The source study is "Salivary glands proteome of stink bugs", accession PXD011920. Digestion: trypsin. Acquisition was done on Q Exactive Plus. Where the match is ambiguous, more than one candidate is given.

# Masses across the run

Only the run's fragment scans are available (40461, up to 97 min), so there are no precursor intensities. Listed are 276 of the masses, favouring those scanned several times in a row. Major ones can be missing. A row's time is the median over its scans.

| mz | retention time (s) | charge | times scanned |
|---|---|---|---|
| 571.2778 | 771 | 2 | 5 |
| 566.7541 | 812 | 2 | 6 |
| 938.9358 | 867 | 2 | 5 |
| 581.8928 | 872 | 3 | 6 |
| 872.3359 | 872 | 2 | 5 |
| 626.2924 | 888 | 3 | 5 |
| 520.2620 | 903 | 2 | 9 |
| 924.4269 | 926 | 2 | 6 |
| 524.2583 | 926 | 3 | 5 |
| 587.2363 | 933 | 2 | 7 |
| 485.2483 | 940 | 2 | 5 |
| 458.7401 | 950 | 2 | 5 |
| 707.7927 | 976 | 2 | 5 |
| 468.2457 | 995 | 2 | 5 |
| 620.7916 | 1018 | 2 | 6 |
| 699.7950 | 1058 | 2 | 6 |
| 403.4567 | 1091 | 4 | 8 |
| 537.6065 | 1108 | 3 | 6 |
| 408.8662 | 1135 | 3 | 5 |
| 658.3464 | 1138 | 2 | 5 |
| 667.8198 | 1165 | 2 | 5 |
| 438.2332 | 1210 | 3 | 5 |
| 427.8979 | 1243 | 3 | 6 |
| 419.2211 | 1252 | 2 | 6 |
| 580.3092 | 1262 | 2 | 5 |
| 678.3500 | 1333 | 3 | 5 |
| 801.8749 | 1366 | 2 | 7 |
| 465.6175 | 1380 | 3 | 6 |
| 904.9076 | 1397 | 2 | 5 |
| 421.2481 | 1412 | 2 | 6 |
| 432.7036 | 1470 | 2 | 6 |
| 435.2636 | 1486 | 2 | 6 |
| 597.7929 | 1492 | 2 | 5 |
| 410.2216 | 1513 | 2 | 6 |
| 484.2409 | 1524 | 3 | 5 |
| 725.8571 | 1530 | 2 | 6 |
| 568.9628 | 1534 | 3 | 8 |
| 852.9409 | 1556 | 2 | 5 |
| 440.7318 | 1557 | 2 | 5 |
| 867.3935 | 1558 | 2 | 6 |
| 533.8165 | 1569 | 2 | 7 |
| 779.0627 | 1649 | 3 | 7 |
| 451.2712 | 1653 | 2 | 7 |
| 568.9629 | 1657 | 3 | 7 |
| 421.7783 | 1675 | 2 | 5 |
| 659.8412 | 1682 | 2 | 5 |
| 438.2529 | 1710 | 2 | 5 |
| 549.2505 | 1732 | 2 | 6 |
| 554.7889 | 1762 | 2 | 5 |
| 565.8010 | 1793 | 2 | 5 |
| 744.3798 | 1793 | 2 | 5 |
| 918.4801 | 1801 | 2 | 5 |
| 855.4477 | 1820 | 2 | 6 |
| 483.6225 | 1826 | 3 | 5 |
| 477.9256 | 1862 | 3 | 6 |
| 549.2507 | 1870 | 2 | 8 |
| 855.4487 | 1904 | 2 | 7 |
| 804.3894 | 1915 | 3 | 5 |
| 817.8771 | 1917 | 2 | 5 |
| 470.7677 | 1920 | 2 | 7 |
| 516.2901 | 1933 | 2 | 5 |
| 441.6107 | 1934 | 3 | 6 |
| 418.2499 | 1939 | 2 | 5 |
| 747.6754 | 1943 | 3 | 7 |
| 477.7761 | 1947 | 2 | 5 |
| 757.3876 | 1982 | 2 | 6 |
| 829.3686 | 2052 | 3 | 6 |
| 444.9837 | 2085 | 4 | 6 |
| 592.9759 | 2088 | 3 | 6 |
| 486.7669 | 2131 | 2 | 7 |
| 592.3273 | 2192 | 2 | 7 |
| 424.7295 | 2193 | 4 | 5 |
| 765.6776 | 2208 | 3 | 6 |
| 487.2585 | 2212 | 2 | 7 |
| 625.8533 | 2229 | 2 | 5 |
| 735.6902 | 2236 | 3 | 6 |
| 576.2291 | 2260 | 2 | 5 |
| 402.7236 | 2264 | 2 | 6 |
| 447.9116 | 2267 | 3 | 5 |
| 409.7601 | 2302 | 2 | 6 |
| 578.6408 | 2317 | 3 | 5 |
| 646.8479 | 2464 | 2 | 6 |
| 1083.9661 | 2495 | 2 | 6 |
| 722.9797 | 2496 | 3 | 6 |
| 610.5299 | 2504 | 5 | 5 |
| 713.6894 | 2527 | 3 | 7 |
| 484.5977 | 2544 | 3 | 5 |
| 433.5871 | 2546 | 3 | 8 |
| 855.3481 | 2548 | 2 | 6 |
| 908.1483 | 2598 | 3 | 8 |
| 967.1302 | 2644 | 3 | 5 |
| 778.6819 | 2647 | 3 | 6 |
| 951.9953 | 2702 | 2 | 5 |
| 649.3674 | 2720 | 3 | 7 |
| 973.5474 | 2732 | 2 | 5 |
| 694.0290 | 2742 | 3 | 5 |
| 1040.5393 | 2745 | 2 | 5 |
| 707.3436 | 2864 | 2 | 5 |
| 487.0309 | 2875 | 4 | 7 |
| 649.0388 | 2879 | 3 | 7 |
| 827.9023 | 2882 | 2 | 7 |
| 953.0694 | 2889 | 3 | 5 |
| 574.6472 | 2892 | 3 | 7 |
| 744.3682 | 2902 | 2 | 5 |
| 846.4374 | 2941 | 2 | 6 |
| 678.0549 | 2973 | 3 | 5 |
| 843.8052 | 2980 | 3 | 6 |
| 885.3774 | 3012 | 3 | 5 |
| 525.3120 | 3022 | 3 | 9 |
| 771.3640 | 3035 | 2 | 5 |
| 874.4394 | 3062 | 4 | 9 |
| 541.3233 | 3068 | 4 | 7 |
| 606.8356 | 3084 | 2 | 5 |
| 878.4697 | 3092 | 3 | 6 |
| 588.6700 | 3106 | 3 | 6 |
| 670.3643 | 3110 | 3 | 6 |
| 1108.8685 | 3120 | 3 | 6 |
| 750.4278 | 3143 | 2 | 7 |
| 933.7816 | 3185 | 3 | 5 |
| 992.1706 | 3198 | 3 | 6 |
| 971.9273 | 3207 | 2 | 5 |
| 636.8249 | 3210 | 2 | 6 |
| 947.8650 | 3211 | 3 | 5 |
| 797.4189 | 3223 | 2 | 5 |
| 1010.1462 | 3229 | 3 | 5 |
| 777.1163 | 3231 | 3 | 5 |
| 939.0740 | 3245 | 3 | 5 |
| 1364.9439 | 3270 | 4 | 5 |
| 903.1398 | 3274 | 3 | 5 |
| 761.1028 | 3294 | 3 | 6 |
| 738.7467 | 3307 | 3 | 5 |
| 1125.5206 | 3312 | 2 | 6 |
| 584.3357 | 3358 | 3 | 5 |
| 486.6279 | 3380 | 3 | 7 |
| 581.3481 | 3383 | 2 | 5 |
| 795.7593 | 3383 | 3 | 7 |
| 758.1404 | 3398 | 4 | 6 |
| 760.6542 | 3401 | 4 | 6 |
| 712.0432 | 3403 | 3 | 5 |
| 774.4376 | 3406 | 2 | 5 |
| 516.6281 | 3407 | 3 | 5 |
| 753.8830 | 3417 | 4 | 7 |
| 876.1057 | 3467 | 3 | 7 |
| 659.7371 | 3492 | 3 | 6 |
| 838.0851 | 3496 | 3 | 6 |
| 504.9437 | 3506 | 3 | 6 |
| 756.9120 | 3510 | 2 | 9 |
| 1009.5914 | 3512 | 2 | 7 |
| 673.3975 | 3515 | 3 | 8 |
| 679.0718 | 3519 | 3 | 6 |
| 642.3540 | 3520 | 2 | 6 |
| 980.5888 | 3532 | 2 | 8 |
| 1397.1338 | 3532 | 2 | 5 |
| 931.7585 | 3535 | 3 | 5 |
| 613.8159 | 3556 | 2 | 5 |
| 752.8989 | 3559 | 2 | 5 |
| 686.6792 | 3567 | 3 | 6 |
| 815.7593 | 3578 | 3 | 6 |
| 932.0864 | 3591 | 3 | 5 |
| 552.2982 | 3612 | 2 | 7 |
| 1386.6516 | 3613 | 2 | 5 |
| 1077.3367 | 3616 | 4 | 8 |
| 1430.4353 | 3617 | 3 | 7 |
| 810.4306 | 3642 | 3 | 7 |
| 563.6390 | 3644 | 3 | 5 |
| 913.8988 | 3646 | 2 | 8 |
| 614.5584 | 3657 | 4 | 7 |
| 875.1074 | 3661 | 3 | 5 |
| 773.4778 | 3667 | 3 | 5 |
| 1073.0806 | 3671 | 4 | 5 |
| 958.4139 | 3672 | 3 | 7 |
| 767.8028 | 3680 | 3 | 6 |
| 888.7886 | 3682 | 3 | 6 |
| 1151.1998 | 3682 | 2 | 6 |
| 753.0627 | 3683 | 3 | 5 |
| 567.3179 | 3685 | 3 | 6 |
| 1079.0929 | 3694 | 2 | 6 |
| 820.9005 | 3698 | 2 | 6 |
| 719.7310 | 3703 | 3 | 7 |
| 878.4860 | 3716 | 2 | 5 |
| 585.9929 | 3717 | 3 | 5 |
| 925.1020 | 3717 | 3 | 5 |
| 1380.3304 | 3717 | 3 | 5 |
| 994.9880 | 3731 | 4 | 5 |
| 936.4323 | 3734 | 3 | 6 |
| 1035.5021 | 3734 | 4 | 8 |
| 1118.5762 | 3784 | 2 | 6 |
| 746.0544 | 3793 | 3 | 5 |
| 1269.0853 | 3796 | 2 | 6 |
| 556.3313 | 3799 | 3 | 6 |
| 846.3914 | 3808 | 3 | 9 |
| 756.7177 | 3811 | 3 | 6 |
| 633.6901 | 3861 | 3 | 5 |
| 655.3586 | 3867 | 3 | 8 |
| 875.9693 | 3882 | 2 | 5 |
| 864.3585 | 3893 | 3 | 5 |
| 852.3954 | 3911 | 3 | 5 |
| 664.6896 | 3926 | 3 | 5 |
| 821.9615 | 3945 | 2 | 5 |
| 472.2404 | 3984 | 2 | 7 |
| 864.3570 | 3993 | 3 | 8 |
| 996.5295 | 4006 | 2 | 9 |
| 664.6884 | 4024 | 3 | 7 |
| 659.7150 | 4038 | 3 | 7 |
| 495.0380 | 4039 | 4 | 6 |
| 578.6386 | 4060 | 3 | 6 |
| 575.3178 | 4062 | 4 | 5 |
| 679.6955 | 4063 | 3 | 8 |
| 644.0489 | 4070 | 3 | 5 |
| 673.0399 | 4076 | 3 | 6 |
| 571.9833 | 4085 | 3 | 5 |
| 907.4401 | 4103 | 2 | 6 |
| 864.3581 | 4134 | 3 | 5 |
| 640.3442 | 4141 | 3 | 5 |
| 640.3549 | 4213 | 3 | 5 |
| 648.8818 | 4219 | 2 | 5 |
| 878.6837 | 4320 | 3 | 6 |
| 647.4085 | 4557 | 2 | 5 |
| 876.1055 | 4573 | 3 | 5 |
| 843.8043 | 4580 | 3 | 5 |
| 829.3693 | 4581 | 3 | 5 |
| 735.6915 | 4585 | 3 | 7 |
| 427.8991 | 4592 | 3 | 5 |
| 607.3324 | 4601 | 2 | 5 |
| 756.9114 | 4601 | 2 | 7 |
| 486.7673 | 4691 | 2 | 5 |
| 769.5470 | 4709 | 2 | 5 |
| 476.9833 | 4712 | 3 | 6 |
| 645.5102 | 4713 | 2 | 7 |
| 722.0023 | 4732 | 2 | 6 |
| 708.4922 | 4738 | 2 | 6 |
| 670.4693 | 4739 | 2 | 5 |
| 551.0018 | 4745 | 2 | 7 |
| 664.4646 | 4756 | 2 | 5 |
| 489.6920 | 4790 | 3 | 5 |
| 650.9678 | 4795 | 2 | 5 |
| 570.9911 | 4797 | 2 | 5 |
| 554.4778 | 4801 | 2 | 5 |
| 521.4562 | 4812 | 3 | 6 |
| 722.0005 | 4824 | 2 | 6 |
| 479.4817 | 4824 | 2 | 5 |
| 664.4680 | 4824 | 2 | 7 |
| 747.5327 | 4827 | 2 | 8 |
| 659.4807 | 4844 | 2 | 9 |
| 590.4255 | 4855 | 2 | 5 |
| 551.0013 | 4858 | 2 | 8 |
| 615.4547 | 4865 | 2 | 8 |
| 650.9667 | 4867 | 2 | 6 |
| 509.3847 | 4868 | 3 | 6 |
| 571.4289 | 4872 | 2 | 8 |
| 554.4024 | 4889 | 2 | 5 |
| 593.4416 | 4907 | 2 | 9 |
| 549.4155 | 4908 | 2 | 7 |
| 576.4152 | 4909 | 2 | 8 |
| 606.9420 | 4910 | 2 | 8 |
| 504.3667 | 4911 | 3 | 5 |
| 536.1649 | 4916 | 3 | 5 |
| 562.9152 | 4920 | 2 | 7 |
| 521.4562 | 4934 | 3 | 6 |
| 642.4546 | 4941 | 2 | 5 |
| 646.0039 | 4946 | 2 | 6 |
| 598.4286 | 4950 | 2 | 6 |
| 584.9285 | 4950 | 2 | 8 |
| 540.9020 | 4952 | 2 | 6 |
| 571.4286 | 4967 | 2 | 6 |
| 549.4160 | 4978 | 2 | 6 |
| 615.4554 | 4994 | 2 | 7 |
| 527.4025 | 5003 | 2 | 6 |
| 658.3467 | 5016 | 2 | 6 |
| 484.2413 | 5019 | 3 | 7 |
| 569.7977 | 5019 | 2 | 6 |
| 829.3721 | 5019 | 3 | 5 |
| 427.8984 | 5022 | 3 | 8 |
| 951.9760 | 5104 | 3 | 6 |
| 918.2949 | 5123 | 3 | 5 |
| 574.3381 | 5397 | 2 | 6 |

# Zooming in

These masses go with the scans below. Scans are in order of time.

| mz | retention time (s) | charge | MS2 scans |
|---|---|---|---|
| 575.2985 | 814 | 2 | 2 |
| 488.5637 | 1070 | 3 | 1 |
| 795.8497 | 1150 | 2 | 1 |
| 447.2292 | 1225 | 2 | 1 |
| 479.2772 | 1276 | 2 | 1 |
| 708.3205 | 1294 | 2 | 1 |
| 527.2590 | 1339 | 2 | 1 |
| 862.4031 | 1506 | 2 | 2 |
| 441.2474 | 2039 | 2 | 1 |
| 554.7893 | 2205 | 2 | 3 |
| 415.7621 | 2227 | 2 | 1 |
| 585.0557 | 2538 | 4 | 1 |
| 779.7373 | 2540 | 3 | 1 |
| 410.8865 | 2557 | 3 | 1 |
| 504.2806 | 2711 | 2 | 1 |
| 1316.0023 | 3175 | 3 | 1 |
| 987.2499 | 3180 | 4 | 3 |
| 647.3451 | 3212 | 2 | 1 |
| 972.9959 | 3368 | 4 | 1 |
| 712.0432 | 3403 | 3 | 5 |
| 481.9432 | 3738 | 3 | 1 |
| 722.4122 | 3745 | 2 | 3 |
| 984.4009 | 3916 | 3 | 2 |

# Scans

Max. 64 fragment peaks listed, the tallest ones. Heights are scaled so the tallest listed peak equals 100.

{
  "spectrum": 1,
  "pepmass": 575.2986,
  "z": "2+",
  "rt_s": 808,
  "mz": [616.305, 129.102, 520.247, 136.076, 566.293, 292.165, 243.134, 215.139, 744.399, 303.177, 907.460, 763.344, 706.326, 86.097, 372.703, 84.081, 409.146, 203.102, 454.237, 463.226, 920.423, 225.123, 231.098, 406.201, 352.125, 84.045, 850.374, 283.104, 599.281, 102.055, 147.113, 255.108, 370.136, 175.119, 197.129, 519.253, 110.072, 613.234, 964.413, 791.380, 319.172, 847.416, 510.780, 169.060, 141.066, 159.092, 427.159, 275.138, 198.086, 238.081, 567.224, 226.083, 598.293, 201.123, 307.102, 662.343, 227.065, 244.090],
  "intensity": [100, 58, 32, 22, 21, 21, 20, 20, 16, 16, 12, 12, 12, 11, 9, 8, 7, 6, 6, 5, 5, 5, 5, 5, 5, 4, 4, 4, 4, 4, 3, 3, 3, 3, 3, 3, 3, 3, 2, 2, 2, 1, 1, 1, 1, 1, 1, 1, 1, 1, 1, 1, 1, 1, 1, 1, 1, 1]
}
Proposed peptide: EIYKPSEQR, 0.99
What each peak is: y5 at 616.305, Imm-Y at 136.076, precursor-H2O++ at 566.293, int(YK) at 292.165, b2 at 243.134, a2 at 215.139, y6 at 744.399, y2 at 303.177, y7 at 907.460, Imm-L/I at 86.097, y6++ at 372.703, Imm-K-NH3 at 84.081, y7++ at 454.237, b2-H2O at 225.123, b3 at 406.201, Imm-E-H2O at 84.045, y5-NH3 at 599.281, a1 at 102.055, y1 at 175.119, y4 at 519.253, b7 at 847.416, y8++ at 510.780, y5-H2O at 598.293

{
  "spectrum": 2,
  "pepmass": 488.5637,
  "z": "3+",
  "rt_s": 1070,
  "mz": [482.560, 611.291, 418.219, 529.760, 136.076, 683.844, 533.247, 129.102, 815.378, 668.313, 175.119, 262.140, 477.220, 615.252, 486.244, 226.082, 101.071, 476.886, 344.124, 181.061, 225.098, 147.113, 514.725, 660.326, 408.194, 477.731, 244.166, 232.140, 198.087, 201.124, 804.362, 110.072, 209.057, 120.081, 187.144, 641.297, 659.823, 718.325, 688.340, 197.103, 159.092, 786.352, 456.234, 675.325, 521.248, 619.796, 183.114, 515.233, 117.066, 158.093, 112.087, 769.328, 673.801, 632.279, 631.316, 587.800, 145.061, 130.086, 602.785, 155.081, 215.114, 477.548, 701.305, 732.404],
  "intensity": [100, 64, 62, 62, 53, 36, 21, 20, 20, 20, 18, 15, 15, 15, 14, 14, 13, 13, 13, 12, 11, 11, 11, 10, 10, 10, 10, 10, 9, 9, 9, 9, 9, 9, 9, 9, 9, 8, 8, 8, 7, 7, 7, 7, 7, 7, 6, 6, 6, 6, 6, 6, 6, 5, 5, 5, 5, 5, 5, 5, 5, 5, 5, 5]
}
Proposed peptide: QNYSRPGQDWGR, 0.99
What each peak is: precursor-H2O+++ at 482.560, y10++ at 611.291, y3 at 418.219, y9++ at 529.760, Imm-Y at 136.076, y4 at 533.247, y7 at 815.378, y11++ at 668.313, y1 at 175.119, y8++ at 486.244, b2-NH3 at 226.082, a1 at 101.071, b2-H2O at 225.098, y7++ at 408.194, y8-NH3++ at 477.731, y2 at 232.140, y6 at 718.325, Imm-W at 159.092, b7-NH3 at 786.352, y9-NH3++ at 521.248, y4-H2O at 515.233, y1-NH3 at 158.093, Imm-R-NH3 at 112.087, b5-NH3 at 632.279, y10-NH3++ at 602.785, int(PG) at 155.081, a2 at 215.114, y6-NH3 at 701.305

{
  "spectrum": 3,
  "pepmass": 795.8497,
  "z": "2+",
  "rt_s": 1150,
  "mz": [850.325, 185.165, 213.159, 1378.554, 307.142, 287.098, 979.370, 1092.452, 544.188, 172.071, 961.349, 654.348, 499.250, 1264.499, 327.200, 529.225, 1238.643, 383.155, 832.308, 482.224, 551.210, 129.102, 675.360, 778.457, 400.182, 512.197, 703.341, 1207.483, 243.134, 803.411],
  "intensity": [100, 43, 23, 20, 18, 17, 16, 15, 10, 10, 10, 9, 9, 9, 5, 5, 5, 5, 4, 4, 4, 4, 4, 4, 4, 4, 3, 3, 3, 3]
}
Proposed peptide: IVNGDLEPSDEDC[Carbamidomethyl]K, 0.99
What each peak is: y7 at 850.325, a2 at 185.165, b2 at 213.159, y12 at 1378.554, y2 at 307.142, int(NGD) at 287.098, y8 at 979.370, y9 at 1092.452, int(PSDED) at 544.188, int(NG) at 172.071, y8-H2O at 961.349, b5 at 499.250, y11 at 1264.499, b3 at 327.200, y7-H2O at 832.308, b5-NH3 at 482.224, y4 at 551.210, y1-H2O at 129.102, int(NGDL) at 400.182, y10 at 1207.483, int(LE) at 243.134

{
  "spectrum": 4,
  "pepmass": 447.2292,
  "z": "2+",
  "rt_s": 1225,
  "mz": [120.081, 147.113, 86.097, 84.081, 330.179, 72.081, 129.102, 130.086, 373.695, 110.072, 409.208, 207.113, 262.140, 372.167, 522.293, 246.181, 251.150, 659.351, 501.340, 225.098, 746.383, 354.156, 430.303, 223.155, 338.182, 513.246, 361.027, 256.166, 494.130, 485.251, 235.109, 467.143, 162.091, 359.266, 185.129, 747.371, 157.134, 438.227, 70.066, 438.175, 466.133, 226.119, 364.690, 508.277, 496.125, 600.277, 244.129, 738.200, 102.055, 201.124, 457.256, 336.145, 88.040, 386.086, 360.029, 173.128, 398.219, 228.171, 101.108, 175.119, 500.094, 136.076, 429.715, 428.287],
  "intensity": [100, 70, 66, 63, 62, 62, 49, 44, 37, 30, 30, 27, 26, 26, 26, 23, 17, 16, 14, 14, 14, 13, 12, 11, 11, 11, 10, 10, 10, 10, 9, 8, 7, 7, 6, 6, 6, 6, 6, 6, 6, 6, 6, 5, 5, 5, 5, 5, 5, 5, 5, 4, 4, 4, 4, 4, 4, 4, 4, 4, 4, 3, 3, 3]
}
Proposed peptide: FSHIFDK, 0.99
What each peak is: Imm-F at 120.081, y1 at 147.113, Imm-L/I at 86.097, Imm-K-NH3 at 84.081, y5++ at 330.179, y1-H2O at 129.102, y1-NH3 at 130.086, y6++ at 373.695, Imm-H at 110.072, y3 at 409.208, a2 at 207.113, y2 at 262.140, b3 at 372.167, y4 at 522.293, int(HI) at 251.150, y5 at 659.351, int(SH) at 225.098, y6 at 746.383, b3-H2O at 354.156, int(HI-CO) at 223.155, int(SHI) at 338.182, int(HIFD) at 513.246, b4 at 485.251, b2 at 235.109, precursor-H2O++ at 438.227, y6-H2O++ at 364.690, y2-H2O at 244.129, a4 at 457.256, Imm-D at 88.040, int(HIF) at 398.219, Imm-K at 101.108

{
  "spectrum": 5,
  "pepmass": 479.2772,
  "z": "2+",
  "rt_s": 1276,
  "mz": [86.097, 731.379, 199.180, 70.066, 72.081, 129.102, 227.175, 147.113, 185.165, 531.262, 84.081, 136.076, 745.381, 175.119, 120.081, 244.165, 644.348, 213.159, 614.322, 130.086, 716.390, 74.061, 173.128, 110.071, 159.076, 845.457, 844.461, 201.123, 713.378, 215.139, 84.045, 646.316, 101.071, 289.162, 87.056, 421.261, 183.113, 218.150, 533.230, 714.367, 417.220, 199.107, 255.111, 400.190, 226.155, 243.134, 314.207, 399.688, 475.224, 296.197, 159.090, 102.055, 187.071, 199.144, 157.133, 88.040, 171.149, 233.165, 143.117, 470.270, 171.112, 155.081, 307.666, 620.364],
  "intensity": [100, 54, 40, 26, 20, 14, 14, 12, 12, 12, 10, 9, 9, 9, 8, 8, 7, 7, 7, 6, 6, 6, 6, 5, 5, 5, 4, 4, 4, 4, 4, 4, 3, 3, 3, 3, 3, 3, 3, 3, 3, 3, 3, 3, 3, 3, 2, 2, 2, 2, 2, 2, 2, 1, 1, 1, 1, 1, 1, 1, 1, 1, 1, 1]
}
Proposed peptide: LLSLNNQR, 0.90
What each peak is: Imm-L/I at 86.097, y6 at 731.379, a2 at 199.180, b2 at 227.175, y4 at 531.262, y1 at 175.119, y5 at 644.348, int(LS-CO) at 173.128, y7 13C at 845.457, y7 at 844.461, int(LS) at 201.123, Imm-Q-NH3 at 84.045, Imm-Q at 101.071, Imm-N at 87.056, int(LS-H2O) at 183.113, y3 at 417.220, y3-NH3 at 400.190, b3 at 314.207, b3-H2O at 296.197, precursor-H2O++ at 470.270

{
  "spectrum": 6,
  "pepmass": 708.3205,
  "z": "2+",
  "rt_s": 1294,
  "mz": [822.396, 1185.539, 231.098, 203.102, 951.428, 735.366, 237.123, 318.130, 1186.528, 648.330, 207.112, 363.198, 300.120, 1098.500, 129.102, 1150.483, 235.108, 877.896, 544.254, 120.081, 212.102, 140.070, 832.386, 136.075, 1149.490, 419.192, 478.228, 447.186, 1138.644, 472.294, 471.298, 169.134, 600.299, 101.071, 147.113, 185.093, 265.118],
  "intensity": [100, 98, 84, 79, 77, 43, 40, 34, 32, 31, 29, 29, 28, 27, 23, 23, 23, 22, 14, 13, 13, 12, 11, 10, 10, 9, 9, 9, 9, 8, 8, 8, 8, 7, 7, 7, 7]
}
Proposed peptide: TESFESSGLDTSR, 0.99
What each peak is: y8 at 822.396, y11 at 1185.539, b2 at 231.098, a2 at 203.102, y9 at 951.428, y7 at 735.366, b3 at 318.130, y6 at 648.330, int(SF-CO) at 207.112, y3 at 363.198, b3-H2O at 300.120, y10 at 1098.500, int(SF) at 235.108, Imm-F at 120.081, y4 at 478.228, b4-H2O at 447.186

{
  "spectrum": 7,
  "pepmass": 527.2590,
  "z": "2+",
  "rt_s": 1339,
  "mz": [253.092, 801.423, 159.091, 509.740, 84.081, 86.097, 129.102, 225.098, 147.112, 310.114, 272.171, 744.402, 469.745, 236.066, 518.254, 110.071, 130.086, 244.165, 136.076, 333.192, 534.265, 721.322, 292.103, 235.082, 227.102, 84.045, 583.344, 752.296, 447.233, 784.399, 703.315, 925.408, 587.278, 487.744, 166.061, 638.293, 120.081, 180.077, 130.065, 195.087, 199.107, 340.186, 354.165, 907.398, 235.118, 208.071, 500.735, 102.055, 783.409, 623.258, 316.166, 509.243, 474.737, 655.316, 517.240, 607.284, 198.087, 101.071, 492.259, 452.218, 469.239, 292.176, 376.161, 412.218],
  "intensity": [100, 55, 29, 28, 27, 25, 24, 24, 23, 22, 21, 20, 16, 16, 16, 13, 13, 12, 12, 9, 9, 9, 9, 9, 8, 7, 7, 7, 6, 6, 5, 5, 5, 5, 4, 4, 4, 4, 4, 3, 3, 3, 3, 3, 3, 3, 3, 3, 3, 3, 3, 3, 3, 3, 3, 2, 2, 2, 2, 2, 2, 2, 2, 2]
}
Proposed peptide: DHGPLSNWK, 0.99
What each peak is: b2 at 253.092, y7 at 801.423, Imm-W at 159.091, Imm-K-NH3 at 84.081, Imm-L/I at 86.097, y1-H2O at 129.102, a2 at 225.098, y1 at 147.112, b3 at 310.114, y6 at 744.402, y8++ at 469.745, precursor-H2O++ at 518.254, Imm-H at 110.071, y1-NH3 at 130.086, y2 at 333.192, y4 at 534.265, b7 at 721.322, b3-H2O at 292.103, b2-H2O at 235.082, y3 at 447.233, y7-NH3 at 784.399, b7-H2O at 703.315, int(HG) at 195.087, b8 at 907.398, y7-H2O at 783.409, y2-NH3 at 316.166, y4-NH3 at 517.240, b6 at 607.284, int(PLSN) at 412.218

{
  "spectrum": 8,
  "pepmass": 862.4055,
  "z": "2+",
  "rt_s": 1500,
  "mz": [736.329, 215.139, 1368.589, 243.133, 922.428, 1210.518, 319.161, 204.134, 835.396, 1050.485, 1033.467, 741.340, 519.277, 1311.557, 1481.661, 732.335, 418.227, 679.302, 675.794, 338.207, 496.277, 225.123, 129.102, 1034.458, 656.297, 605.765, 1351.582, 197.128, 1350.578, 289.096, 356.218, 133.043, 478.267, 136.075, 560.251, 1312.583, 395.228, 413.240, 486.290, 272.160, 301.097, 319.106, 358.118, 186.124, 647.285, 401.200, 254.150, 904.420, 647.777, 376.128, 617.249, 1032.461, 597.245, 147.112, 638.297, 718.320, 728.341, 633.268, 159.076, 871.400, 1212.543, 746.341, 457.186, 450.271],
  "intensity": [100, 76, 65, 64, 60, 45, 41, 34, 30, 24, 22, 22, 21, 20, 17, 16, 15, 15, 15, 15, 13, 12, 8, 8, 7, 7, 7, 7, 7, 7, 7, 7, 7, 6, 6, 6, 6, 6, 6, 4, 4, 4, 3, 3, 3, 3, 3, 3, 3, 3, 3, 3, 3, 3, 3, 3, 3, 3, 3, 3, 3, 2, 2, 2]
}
Proposed peptide: EILGTC[Carbamidomethyl]QSVGC[Carbamidomethyl]TVDGK, 0.99
What each peak is: y7 at 736.329, a2 at 215.139, y13 at 1368.589, b2 at 243.133, y9 at 922.428, y11 at 1210.518, y3 at 319.161, y2 at 204.134, y8 at 835.396, y10 at 1050.485, y10-NH3 at 1033.467, y14++ at 741.340, y5 at 519.277, y12 at 1311.557, y14 at 1481.661, y14-H2O++ at 732.335, y4 at 418.227, y6 at 679.302, y13-H2O++ at 675.794, b3-H2O at 338.207, b5-H2O at 496.277, b2-H2O at 225.123, y1-H2O at 129.102, y11++ at 605.765, y13-H2O 13C at 1351.582, y13-H2O at 1350.578, int(C[Carbamidomethyl]Q) at 289.096, b3 at 356.218, Imm-C(cam) at 133.043, b4-H2O at 395.228, b4 at 413.240, int(LGT) at 272.160, int(GTC[Carbamidomethyl]-H2O) at 301.097, int(GTC[Carbamidomethyl]) at 319.106, int(C[Carbamidomethyl]QS-H2O) at 358.118, y2-H2O at 186.124, y12-H2O++ at 647.285, y4-NH3 at 401.200, int(LGT-H2O) at 254.150, y9-H2O at 904.420, y12-NH3++ at 647.777, int(C[Carbamidomethyl]QS) at 376.128, y11-NH3++ at 597.245, y1 at 147.112, y7-H2O at 718.320, int(GT) at 159.076, b8-H2O at 871.400

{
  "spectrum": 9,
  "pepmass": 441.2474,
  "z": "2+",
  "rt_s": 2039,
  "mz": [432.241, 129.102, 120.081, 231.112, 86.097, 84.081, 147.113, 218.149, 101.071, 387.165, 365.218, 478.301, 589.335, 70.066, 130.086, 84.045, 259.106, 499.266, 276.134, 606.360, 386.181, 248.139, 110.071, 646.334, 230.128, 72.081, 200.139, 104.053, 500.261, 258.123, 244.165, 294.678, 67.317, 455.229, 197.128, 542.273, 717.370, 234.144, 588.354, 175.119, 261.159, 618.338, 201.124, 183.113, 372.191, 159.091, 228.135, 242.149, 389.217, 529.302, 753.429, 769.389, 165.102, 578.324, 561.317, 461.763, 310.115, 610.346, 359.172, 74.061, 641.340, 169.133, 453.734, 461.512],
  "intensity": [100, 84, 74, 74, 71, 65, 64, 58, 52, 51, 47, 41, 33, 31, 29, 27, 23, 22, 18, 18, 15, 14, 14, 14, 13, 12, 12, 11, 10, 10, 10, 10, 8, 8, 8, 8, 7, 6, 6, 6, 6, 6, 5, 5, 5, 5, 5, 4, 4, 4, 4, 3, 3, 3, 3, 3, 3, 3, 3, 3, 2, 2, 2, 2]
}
Proposed peptide: QFQLFAK, 0.99
What each peak is: precursor-H2O++ at 432.241, y1-H2O at 129.102, Imm-F at 120.081, Imm-L/I at 86.097, Imm-K-NH3 at 84.081, y1 at 147.113, y2 at 218.149, a1 at 101.071, b3-NH3 at 387.165, y3 at 365.218, y4 at 478.301, y5-NH3 at 589.335, y1-NH3 at 130.086, Imm-Q-NH3 at 84.045, b2-NH3 at 259.106, b4-H2O at 499.266, b2 at 276.134, y5 at 606.360, b3-H2O at 386.181, a2 at 248.139, b5-H2O at 646.334, y2-H2O at 200.139, b2-H2O at 258.123, b6-H2O at 717.370, int(LF) at 261.159, y2-NH3 at 201.124, int(QL) at 242.149, int(FQL) at 389.217, y6 at 753.429

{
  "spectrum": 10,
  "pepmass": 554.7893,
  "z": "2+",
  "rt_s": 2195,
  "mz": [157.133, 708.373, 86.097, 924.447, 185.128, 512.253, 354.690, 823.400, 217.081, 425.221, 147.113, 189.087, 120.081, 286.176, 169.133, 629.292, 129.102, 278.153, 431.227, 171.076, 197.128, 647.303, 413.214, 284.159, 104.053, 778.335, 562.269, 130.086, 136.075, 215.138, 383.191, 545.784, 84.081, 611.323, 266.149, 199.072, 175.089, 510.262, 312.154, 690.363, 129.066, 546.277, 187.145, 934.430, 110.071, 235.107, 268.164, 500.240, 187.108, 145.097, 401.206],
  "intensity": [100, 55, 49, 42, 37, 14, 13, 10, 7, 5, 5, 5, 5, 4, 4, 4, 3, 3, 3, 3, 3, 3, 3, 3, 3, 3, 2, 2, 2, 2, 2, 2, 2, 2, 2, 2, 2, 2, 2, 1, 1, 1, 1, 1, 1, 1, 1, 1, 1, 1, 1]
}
Proposed peptide: AITDPVSFMK, 0.99
What each peak is: a2 at 157.133, y6 at 708.373, Imm-L/I at 86.097, y8 at 924.447, b2 at 185.128, y4 at 512.253, y6++ at 354.690, y7 at 823.400, int(TD) at 217.081, y3 at 425.221, y1 at 147.113, int(TD-CO) at 189.087, Imm-F at 120.081, b3 at 286.176, int(PV-CO) at 169.133, y1-H2O at 129.102, y2 at 278.153, int(PVSF) at 431.227, int(PV) at 197.128, int(PVS) at 284.159, Imm-M at 104.053, int(PVSFM) at 562.269, y1-NH3 at 130.086, int(IT) at 215.138, b4-H2O at 383.191, precursor-H2O++ at 545.784, Imm-K-NH3 at 84.081, y5 at 611.323, int(PVS-H2O) at 266.149, int(TD-H2O) at 199.072, y9-H2O++ at 510.262, int(DPV) at 312.154, y6-H2O at 690.363, precursor-NH3++ at 546.277, int(IT-CO) at 187.145, int(SF) at 235.107, b3-H2O at 268.164, int(VS) at 187.108, b4 at 401.206

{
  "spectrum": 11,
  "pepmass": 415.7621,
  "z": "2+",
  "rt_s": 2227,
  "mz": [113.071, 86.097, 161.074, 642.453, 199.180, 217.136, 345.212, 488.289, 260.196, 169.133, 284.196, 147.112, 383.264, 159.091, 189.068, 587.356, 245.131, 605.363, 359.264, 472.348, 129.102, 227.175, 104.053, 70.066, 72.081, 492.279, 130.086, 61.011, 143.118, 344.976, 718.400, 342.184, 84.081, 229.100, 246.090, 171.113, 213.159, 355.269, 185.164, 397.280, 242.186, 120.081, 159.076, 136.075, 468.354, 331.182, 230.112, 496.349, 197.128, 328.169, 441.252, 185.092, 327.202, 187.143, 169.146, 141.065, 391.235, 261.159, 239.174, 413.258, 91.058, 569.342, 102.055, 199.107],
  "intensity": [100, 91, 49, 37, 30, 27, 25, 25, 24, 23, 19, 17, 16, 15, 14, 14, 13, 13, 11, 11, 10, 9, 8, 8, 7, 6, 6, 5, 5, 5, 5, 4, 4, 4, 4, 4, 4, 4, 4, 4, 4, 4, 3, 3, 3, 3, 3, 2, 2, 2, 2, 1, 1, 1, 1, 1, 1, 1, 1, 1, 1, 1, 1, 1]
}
Proposed peptide: GMGILVLK, 0.90
What each peak is: Imm-L/I at 86.097, a2 at 161.074, y6 at 642.453, y2 at 260.196, int(GIL) at 284.196, y1 at 147.112, int(GILV) at 383.264, b2 at 189.068, y3 at 359.264, y4 at 472.348, y1-H2O at 129.102, Imm-M at 104.053, Imm-V at 72.081, y1-NH3 at 130.086, Imm-K-NH3 at 84.081, b3 at 246.090, y2-H2O at 242.186

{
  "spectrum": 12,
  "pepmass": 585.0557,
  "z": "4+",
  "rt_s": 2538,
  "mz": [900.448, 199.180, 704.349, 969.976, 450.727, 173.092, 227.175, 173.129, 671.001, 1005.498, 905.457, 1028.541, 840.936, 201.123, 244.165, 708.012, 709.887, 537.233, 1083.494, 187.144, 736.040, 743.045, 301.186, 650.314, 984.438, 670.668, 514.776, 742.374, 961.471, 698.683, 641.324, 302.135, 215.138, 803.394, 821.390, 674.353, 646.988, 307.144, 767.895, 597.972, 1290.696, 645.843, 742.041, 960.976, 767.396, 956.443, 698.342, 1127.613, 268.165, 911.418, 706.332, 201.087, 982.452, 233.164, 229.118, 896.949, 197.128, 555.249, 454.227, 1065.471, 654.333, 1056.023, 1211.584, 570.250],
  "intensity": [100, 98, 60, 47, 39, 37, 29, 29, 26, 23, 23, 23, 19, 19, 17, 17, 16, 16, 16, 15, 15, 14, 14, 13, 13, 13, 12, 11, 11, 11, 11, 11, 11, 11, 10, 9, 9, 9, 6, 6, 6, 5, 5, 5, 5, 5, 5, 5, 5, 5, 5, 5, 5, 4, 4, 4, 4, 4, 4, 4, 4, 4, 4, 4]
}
Proposed peptide: ILTAEEFDKYVKPEEMLGPK, 0.99
What each peak is: y8 at 900.448, a2 at 199.180, y18+++ at 704.349, y16++ at 969.976, y8++ at 450.727, int(TA) at 173.092, b2 at 227.175, y17+++ 13C at 671.001, y17++ at 1005.498, y15++ at 905.457, y9 at 1028.541, y14++ at 840.936, y2 at 244.165, y12++ at 709.887, int(LT-CO) at 187.144, y3 at 301.186, y17+++ at 670.668, y9++ at 514.776, y19+++ 13C at 742.374, y16-NH3++ at 961.471, b18+++ at 698.683, int(TAE) at 302.135, int(LT) at 215.138, y7 at 803.394, y6 at 674.353, y16+++ at 646.988, y13++ 13C at 767.895, y11++ at 645.843, y19+++ at 742.041, y16-H2O++ at 960.976, y13++ at 767.396, y10 at 1127.613, int(LGP) at 268.165, int(AE) at 201.087, b15++ at 896.949, int(LT-H2O) at 197.128, y18++ at 1056.023

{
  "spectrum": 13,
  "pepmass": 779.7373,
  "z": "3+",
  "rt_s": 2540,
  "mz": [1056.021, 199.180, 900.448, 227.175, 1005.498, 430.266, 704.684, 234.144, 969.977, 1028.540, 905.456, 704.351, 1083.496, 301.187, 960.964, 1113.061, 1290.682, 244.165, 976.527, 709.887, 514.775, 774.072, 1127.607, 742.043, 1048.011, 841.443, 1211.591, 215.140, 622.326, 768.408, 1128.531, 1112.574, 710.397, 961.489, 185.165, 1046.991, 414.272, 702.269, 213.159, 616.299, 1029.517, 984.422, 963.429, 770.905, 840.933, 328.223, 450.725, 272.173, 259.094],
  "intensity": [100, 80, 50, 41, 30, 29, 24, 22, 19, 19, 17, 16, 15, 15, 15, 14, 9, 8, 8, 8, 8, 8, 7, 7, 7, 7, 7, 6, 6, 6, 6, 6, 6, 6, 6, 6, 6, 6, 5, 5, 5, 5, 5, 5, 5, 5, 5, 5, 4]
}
The same neutral mass as scan 12, in a different charge state and at about the same time. The peaks in common include scan 12's y12++, y14++, y15++, y16++, y17++, y18++, y18+++ and y19+++.
Proposed peptide: ILTAEEFDKYVKPEEMLGPK, 0.99
What each peak is: y18++ at 1056.021, a2 at 199.180, y8 at 900.448, b2 at 227.175, y17++ at 1005.498, y18+++ 13C at 704.684, y16++ at 969.977, y9 at 1028.540, y15++ at 905.456, y18+++ at 704.351, y3 at 301.187, y16-H2O++ at 960.964, y11 at 1290.682, y2 at 244.165, y12++ at 709.887, y9++ at 514.775, precursor-NH3+++ at 774.072, y10 at 1127.607, y19+++ at 742.043, int(LT) at 215.140, y19++ at 1112.574, y4 at 414.272, b9-H2O at 1029.517, y14++ at 840.933, b3 at 328.223, y8++ at 450.725, int(EE) at 259.094

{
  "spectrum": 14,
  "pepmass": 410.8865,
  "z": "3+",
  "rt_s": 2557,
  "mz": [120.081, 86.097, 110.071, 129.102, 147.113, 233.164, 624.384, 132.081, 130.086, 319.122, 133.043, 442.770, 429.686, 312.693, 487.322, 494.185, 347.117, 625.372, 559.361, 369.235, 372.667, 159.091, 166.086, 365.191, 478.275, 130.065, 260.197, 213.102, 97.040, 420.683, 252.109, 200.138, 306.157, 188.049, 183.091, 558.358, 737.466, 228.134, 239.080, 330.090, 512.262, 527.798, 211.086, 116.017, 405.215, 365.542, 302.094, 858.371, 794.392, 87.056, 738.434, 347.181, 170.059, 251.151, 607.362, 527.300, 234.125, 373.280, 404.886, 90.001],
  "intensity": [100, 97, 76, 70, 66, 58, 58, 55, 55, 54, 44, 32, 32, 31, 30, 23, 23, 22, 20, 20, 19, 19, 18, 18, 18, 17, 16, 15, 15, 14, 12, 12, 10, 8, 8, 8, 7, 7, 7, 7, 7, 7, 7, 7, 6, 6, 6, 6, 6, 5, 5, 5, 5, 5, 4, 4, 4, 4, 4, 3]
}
Proposed peptide: C[Carbamidomethyl]WFIHNLLK, 0.99
What each peak is: Imm-F at 120.081, Imm-L/I at 86.097, Imm-H at 110.071, y1-H2O at 129.102, y1 at 147.113, y5 at 624.384, y1-NH3 at 130.086, a2 at 319.122, a1 at 133.043, y7++ at 442.770, b6++ at 429.686, y5++ at 312.693, y4 at 487.322, b3 at 494.185, b2 at 347.117, y6++ at 369.235, b5++ at 372.667, Imm-W at 159.091, int(IHN) at 365.191, int(IHNL) at 478.275, y2 at 260.197, b6-H2O++ at 420.683, int(HN) at 252.109, int(NL-CO) at 200.138, y6 at 737.466, int(NL) at 228.134, int(FIHN) at 512.262, precursor-NH3+++ at 405.215, b6 at 858.371, Imm-N at 87.056, int(IH) at 251.151, y8-NH3++ at 527.300, y3 at 373.280, precursor-H2O+++ at 404.886

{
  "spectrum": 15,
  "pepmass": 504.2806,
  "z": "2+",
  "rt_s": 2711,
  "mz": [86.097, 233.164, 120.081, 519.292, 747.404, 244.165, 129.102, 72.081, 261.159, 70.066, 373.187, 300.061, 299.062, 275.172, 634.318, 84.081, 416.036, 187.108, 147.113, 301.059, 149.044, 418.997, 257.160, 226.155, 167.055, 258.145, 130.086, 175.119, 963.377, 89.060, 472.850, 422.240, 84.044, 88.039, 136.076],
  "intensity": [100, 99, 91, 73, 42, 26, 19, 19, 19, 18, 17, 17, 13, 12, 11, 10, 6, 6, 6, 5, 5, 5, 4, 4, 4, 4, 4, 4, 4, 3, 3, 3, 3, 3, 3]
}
Proposed peptide: FILDPFQK, 0.99
What each peak is: Imm-L/I at 86.097, a2 at 233.164, Imm-F at 120.081, y4 at 519.292, y6 at 747.404, y1-H2O at 129.102, b2 at 261.159, Imm-P at 70.066, int(PFQ) at 373.187, y2 at 275.172, y5 at 634.318, Imm-K-NH3 at 84.081, y1 at 147.113, y2-H2O at 257.160, y2-NH3 at 258.145, y1-NH3 at 130.086, y3 at 422.240, Imm-Q-NH3 at 84.044, Imm-D at 88.039

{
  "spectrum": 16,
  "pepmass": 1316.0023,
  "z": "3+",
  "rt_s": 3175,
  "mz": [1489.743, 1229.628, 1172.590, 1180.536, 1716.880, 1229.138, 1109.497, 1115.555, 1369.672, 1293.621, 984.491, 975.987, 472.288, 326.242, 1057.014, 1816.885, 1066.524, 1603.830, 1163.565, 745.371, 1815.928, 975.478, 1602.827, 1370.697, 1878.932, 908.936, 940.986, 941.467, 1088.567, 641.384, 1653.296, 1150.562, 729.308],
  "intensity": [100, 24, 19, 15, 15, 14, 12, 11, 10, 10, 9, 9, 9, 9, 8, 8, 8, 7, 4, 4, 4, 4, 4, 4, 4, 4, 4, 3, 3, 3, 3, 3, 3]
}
Proposed peptide: LLVVTDPHNDHQPITEASYVNIPVIAFC[Carbamidomethyl]NTDSPLR, 0.90
What each peak is: y13 at 1489.743, b21++ at 1172.590, y10 at 1180.536, y15 at 1716.880, y9 at 1109.497, b20++ at 1115.555, b12 at 1369.672, y11 at 1293.621, b18++ at 984.491, b18-NH3++ at 975.987, y4 at 472.288, b3 at 326.242, b19-H2O++ at 1057.014, y14 13C at 1603.830, b21-H2O++ at 1163.565, y13++ at 745.371, y16 at 1815.928, b18-H2O++ at 975.478, y14 at 1602.827, b17++ at 940.986, b6 at 641.384, y29++ at 1653.296, int(PHNDHQ) at 729.308

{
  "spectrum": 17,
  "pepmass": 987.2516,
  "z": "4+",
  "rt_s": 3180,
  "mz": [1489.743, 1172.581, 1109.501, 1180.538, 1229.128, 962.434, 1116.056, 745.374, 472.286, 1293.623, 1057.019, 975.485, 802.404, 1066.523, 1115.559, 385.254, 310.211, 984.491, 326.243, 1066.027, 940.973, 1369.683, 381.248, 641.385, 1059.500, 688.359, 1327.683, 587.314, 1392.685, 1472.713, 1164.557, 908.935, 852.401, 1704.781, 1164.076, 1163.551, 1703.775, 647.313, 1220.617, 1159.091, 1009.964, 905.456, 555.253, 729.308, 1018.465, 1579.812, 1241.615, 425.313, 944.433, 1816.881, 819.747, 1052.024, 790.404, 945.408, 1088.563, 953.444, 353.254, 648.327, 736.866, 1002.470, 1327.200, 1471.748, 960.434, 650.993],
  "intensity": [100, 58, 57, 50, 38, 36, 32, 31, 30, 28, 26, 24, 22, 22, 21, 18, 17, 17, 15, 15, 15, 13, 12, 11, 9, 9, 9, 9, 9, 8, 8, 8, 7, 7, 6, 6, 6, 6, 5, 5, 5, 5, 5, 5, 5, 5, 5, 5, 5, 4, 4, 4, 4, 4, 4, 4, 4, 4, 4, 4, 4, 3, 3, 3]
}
The same neutral mass as scan 16, in a different charge state and at about the same time. Recurring here: that scan's b20++, b21++, y4, y9, y10, y11, y13 and y13++.
Proposed peptide: LLVVTDPHNDHQPITEASYVNIPVIAFC[Carbamidomethyl]NTDSPLR, 0.99
What each peak is: y13 at 1489.743, b21++ at 1172.581, y9 at 1109.501, y10 at 1180.538, b22++ at 1229.128, y8 at 962.434, b20++ 13C at 1116.056, y13++ at 745.374, y4 at 472.286, y11 at 1293.623, b19-H2O++ at 1057.019, b18-H2O++ at 975.485, y7 at 802.404, b19++ 13C at 1066.523, b20++ at 1115.559, y3 at 385.254, int(IPV) at 310.211, b18++ at 984.491, b3 at 326.243, b19++ at 1066.027, b17++ at 940.973, b12 at 1369.683, int(PVIA) at 381.248, b6 at 641.385, y6 at 688.359, y5 at 587.314, y12 at 1392.685, y13-NH3 at 1472.713, b21-NH3++ at 1164.076, y11++ at 647.313, b22-NH3++ at 1220.617, b16++ at 905.456, y9++ at 555.253, int(PHNDHQ) at 729.308, b14 at 1579.812, b11 at 1241.615, b4 at 425.313, y8-H2O at 944.433, b22+++ at 819.747, b14++ at 790.404, y8-NH3 at 945.408, y13-NH3++ at 736.866, y13-H2O at 1471.748

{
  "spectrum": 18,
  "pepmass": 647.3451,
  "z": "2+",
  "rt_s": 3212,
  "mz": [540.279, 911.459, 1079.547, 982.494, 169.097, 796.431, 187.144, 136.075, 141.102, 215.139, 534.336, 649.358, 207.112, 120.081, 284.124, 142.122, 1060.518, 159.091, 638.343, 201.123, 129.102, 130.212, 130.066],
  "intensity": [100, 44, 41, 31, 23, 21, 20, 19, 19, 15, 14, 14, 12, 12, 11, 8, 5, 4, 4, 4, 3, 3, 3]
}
Proposed peptide: LTPADFDVLFR, 0.99
What each peak is: y9++ at 540.279, y7 at 911.459, y9 at 1079.547, y8 at 982.494, int(PA) at 169.097, y6 at 796.431, a2 at 187.144, int(PA-CO) at 141.102, b2 at 215.139, y4 at 534.336, y5 at 649.358, Imm-F at 120.081, int(PAD) at 284.124, precursor-H2O++ at 638.343

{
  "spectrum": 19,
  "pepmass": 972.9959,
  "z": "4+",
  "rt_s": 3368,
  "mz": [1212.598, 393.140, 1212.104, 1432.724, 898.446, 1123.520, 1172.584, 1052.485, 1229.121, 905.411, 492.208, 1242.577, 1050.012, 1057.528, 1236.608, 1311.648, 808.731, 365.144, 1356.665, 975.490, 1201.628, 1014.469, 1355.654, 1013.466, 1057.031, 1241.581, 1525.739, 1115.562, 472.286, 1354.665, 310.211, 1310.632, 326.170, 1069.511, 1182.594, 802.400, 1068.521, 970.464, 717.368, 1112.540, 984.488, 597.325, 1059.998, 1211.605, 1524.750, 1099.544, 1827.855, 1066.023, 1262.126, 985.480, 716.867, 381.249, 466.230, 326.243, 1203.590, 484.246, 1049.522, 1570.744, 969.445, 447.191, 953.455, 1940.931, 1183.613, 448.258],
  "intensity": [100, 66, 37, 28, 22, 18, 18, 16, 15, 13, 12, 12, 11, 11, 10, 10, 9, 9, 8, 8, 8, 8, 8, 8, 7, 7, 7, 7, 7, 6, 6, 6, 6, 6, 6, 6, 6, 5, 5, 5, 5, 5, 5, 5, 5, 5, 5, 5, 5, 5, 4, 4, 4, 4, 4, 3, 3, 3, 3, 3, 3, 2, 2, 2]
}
Against scan 17, the neutral mass is about 57.02 Da lighter. The peaks in common include scan 17's b3, b18++, b19++, b20++, b21++, b22++, y4 and y7. Moved by the same mass: that scan's y8 to 905.411, y9 to 1052.485, y10 to 1123.520, y11 to 1236.608, y13 to 1432.724.
Proposed peptide: LLVVTDPHNDHQPITEASYVNIPVIAFCNTDSPLR, 0.90
What each peak is: y22++ 13C at 1212.598, y22++ at 1212.104, y13 at 1432.724, y10 at 1123.520, b21++ at 1172.584, y9 at 1052.485, b22++ at 1229.121, y8 at 905.411, b19-NH3++ at 1057.528, y11 at 1236.608, b18-H2O++ at 975.490, b19-H2O++ at 1057.031, b20++ at 1115.562, y4 at 472.286, int(IPV) at 310.211, y7 at 802.400, y13++ 13C at 717.368, b18++ at 984.488, b19++ at 1066.023, y13++ at 716.867, int(PVIA) at 381.249, b3 at 326.243, y22-NH3++ at 1203.590

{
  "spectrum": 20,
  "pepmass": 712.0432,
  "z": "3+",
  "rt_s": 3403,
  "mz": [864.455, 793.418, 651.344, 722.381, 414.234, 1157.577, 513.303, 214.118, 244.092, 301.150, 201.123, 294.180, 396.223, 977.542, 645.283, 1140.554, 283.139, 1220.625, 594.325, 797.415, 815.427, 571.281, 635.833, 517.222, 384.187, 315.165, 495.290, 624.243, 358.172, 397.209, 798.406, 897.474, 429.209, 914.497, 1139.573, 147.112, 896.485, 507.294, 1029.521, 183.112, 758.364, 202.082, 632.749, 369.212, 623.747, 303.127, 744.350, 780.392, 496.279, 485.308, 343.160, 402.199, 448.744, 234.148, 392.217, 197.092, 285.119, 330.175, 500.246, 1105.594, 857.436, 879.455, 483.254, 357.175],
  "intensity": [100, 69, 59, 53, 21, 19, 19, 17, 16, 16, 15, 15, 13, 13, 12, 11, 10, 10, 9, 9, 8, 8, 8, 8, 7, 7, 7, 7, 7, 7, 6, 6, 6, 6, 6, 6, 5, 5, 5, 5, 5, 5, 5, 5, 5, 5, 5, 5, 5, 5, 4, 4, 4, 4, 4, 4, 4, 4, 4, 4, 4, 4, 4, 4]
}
Proposed peptide: not identified

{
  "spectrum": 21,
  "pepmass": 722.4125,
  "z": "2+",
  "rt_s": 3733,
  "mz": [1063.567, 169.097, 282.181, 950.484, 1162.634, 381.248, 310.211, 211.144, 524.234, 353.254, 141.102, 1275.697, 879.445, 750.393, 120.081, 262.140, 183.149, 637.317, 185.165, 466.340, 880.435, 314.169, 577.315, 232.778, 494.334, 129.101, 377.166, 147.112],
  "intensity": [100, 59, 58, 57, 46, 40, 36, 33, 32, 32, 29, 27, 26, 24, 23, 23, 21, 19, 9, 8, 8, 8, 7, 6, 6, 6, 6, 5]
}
Proposed peptide: APLVLAELLFDDK, 0.90
What each peak is: y9 at 1063.567, b2 at 169.097, b3 at 282.181, y8 at 950.484, y10 at 1162.634, b4 at 381.248, int(PLV) at 310.211, int(PL) at 211.144, y4 at 524.234, a4 at 353.254, a2 at 141.102, y7 at 879.445, Imm-F at 120.081, y2 at 262.140, int(PL-CO) at 183.149, y5 at 637.317, a5 at 466.340, int(LAE) at 314.169, b5 at 494.334, y1-H2O at 129.101, y3 at 377.166, y1 at 147.112

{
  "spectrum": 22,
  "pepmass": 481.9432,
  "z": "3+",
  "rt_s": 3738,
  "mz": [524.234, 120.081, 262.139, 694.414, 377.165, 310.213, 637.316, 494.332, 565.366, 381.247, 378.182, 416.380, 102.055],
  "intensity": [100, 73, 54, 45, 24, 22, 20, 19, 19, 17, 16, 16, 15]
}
Same neutral mass as scan 21, at another charge and at about the same time. Recurring here: scan 21's b4, b5, y2, y3, y4 and y5.
Proposed peptide: APLVLAELLFDDK, 0.99
What each peak is: y4 at 524.234, Imm-F at 120.081, y2 at 262.139, b7 at 694.414, y3 at 377.165, int(PLV) at 310.213, y5 at 637.316, b5 at 494.332, b6 at 565.366, b4 at 381.247, Imm-E at 102.055

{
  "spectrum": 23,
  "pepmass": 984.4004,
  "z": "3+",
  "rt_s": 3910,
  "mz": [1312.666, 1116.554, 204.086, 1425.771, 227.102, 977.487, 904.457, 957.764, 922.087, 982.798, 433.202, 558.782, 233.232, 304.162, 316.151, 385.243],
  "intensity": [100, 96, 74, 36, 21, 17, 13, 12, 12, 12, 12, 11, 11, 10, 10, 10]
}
Proposed peptide: no reliable match

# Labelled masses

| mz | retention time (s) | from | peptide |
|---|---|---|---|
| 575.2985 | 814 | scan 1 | EIYKPSEQR |
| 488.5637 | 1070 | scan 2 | QNYSRPGQDWGR |
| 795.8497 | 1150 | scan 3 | IVNGDLEPSDEDC[Carbamidomethyl]K |
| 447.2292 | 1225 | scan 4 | FSHIFDK |
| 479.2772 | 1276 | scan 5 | LLSLNNQR |
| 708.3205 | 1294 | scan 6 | TESFESSGLDTSR |
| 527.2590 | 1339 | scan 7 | DHGPLSNWK |
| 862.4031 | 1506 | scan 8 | EILGTC[Carbamidomethyl]QSVGC[Carbamidomethyl]TVDGK |
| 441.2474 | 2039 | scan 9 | QFQLFAK |
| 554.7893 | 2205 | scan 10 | AITDPVSFMK |
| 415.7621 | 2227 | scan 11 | GMGILVLK |
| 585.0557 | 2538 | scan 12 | ILTAEEFDKYVKPEEMLGPK |
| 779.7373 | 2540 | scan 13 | ILTAEEFDKYVKPEEMLGPK |
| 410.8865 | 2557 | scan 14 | C[Carbamidomethyl]WFIHNLLK |
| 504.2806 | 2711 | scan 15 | FILDPFQK |
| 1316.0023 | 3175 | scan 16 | LLVVTDPHNDHQPITEASYVNIPVIAFC[Carbamidomethyl]NTDSPLR |
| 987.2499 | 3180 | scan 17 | LLVVTDPHNDHQPITEASYVNIPVIAFC[Carbamidomethyl]NTDSPLR |
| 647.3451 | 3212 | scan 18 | LTPADFDVLFR |
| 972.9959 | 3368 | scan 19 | LLVVTDPHNDHQPITEASYVNIPVIAFCNTDSPLR |
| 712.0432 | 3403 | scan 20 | unknown |
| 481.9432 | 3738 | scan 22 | APLVLAELLFDDK |
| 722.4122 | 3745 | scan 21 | APLVLAELLFDDK |
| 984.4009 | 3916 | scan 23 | unknown |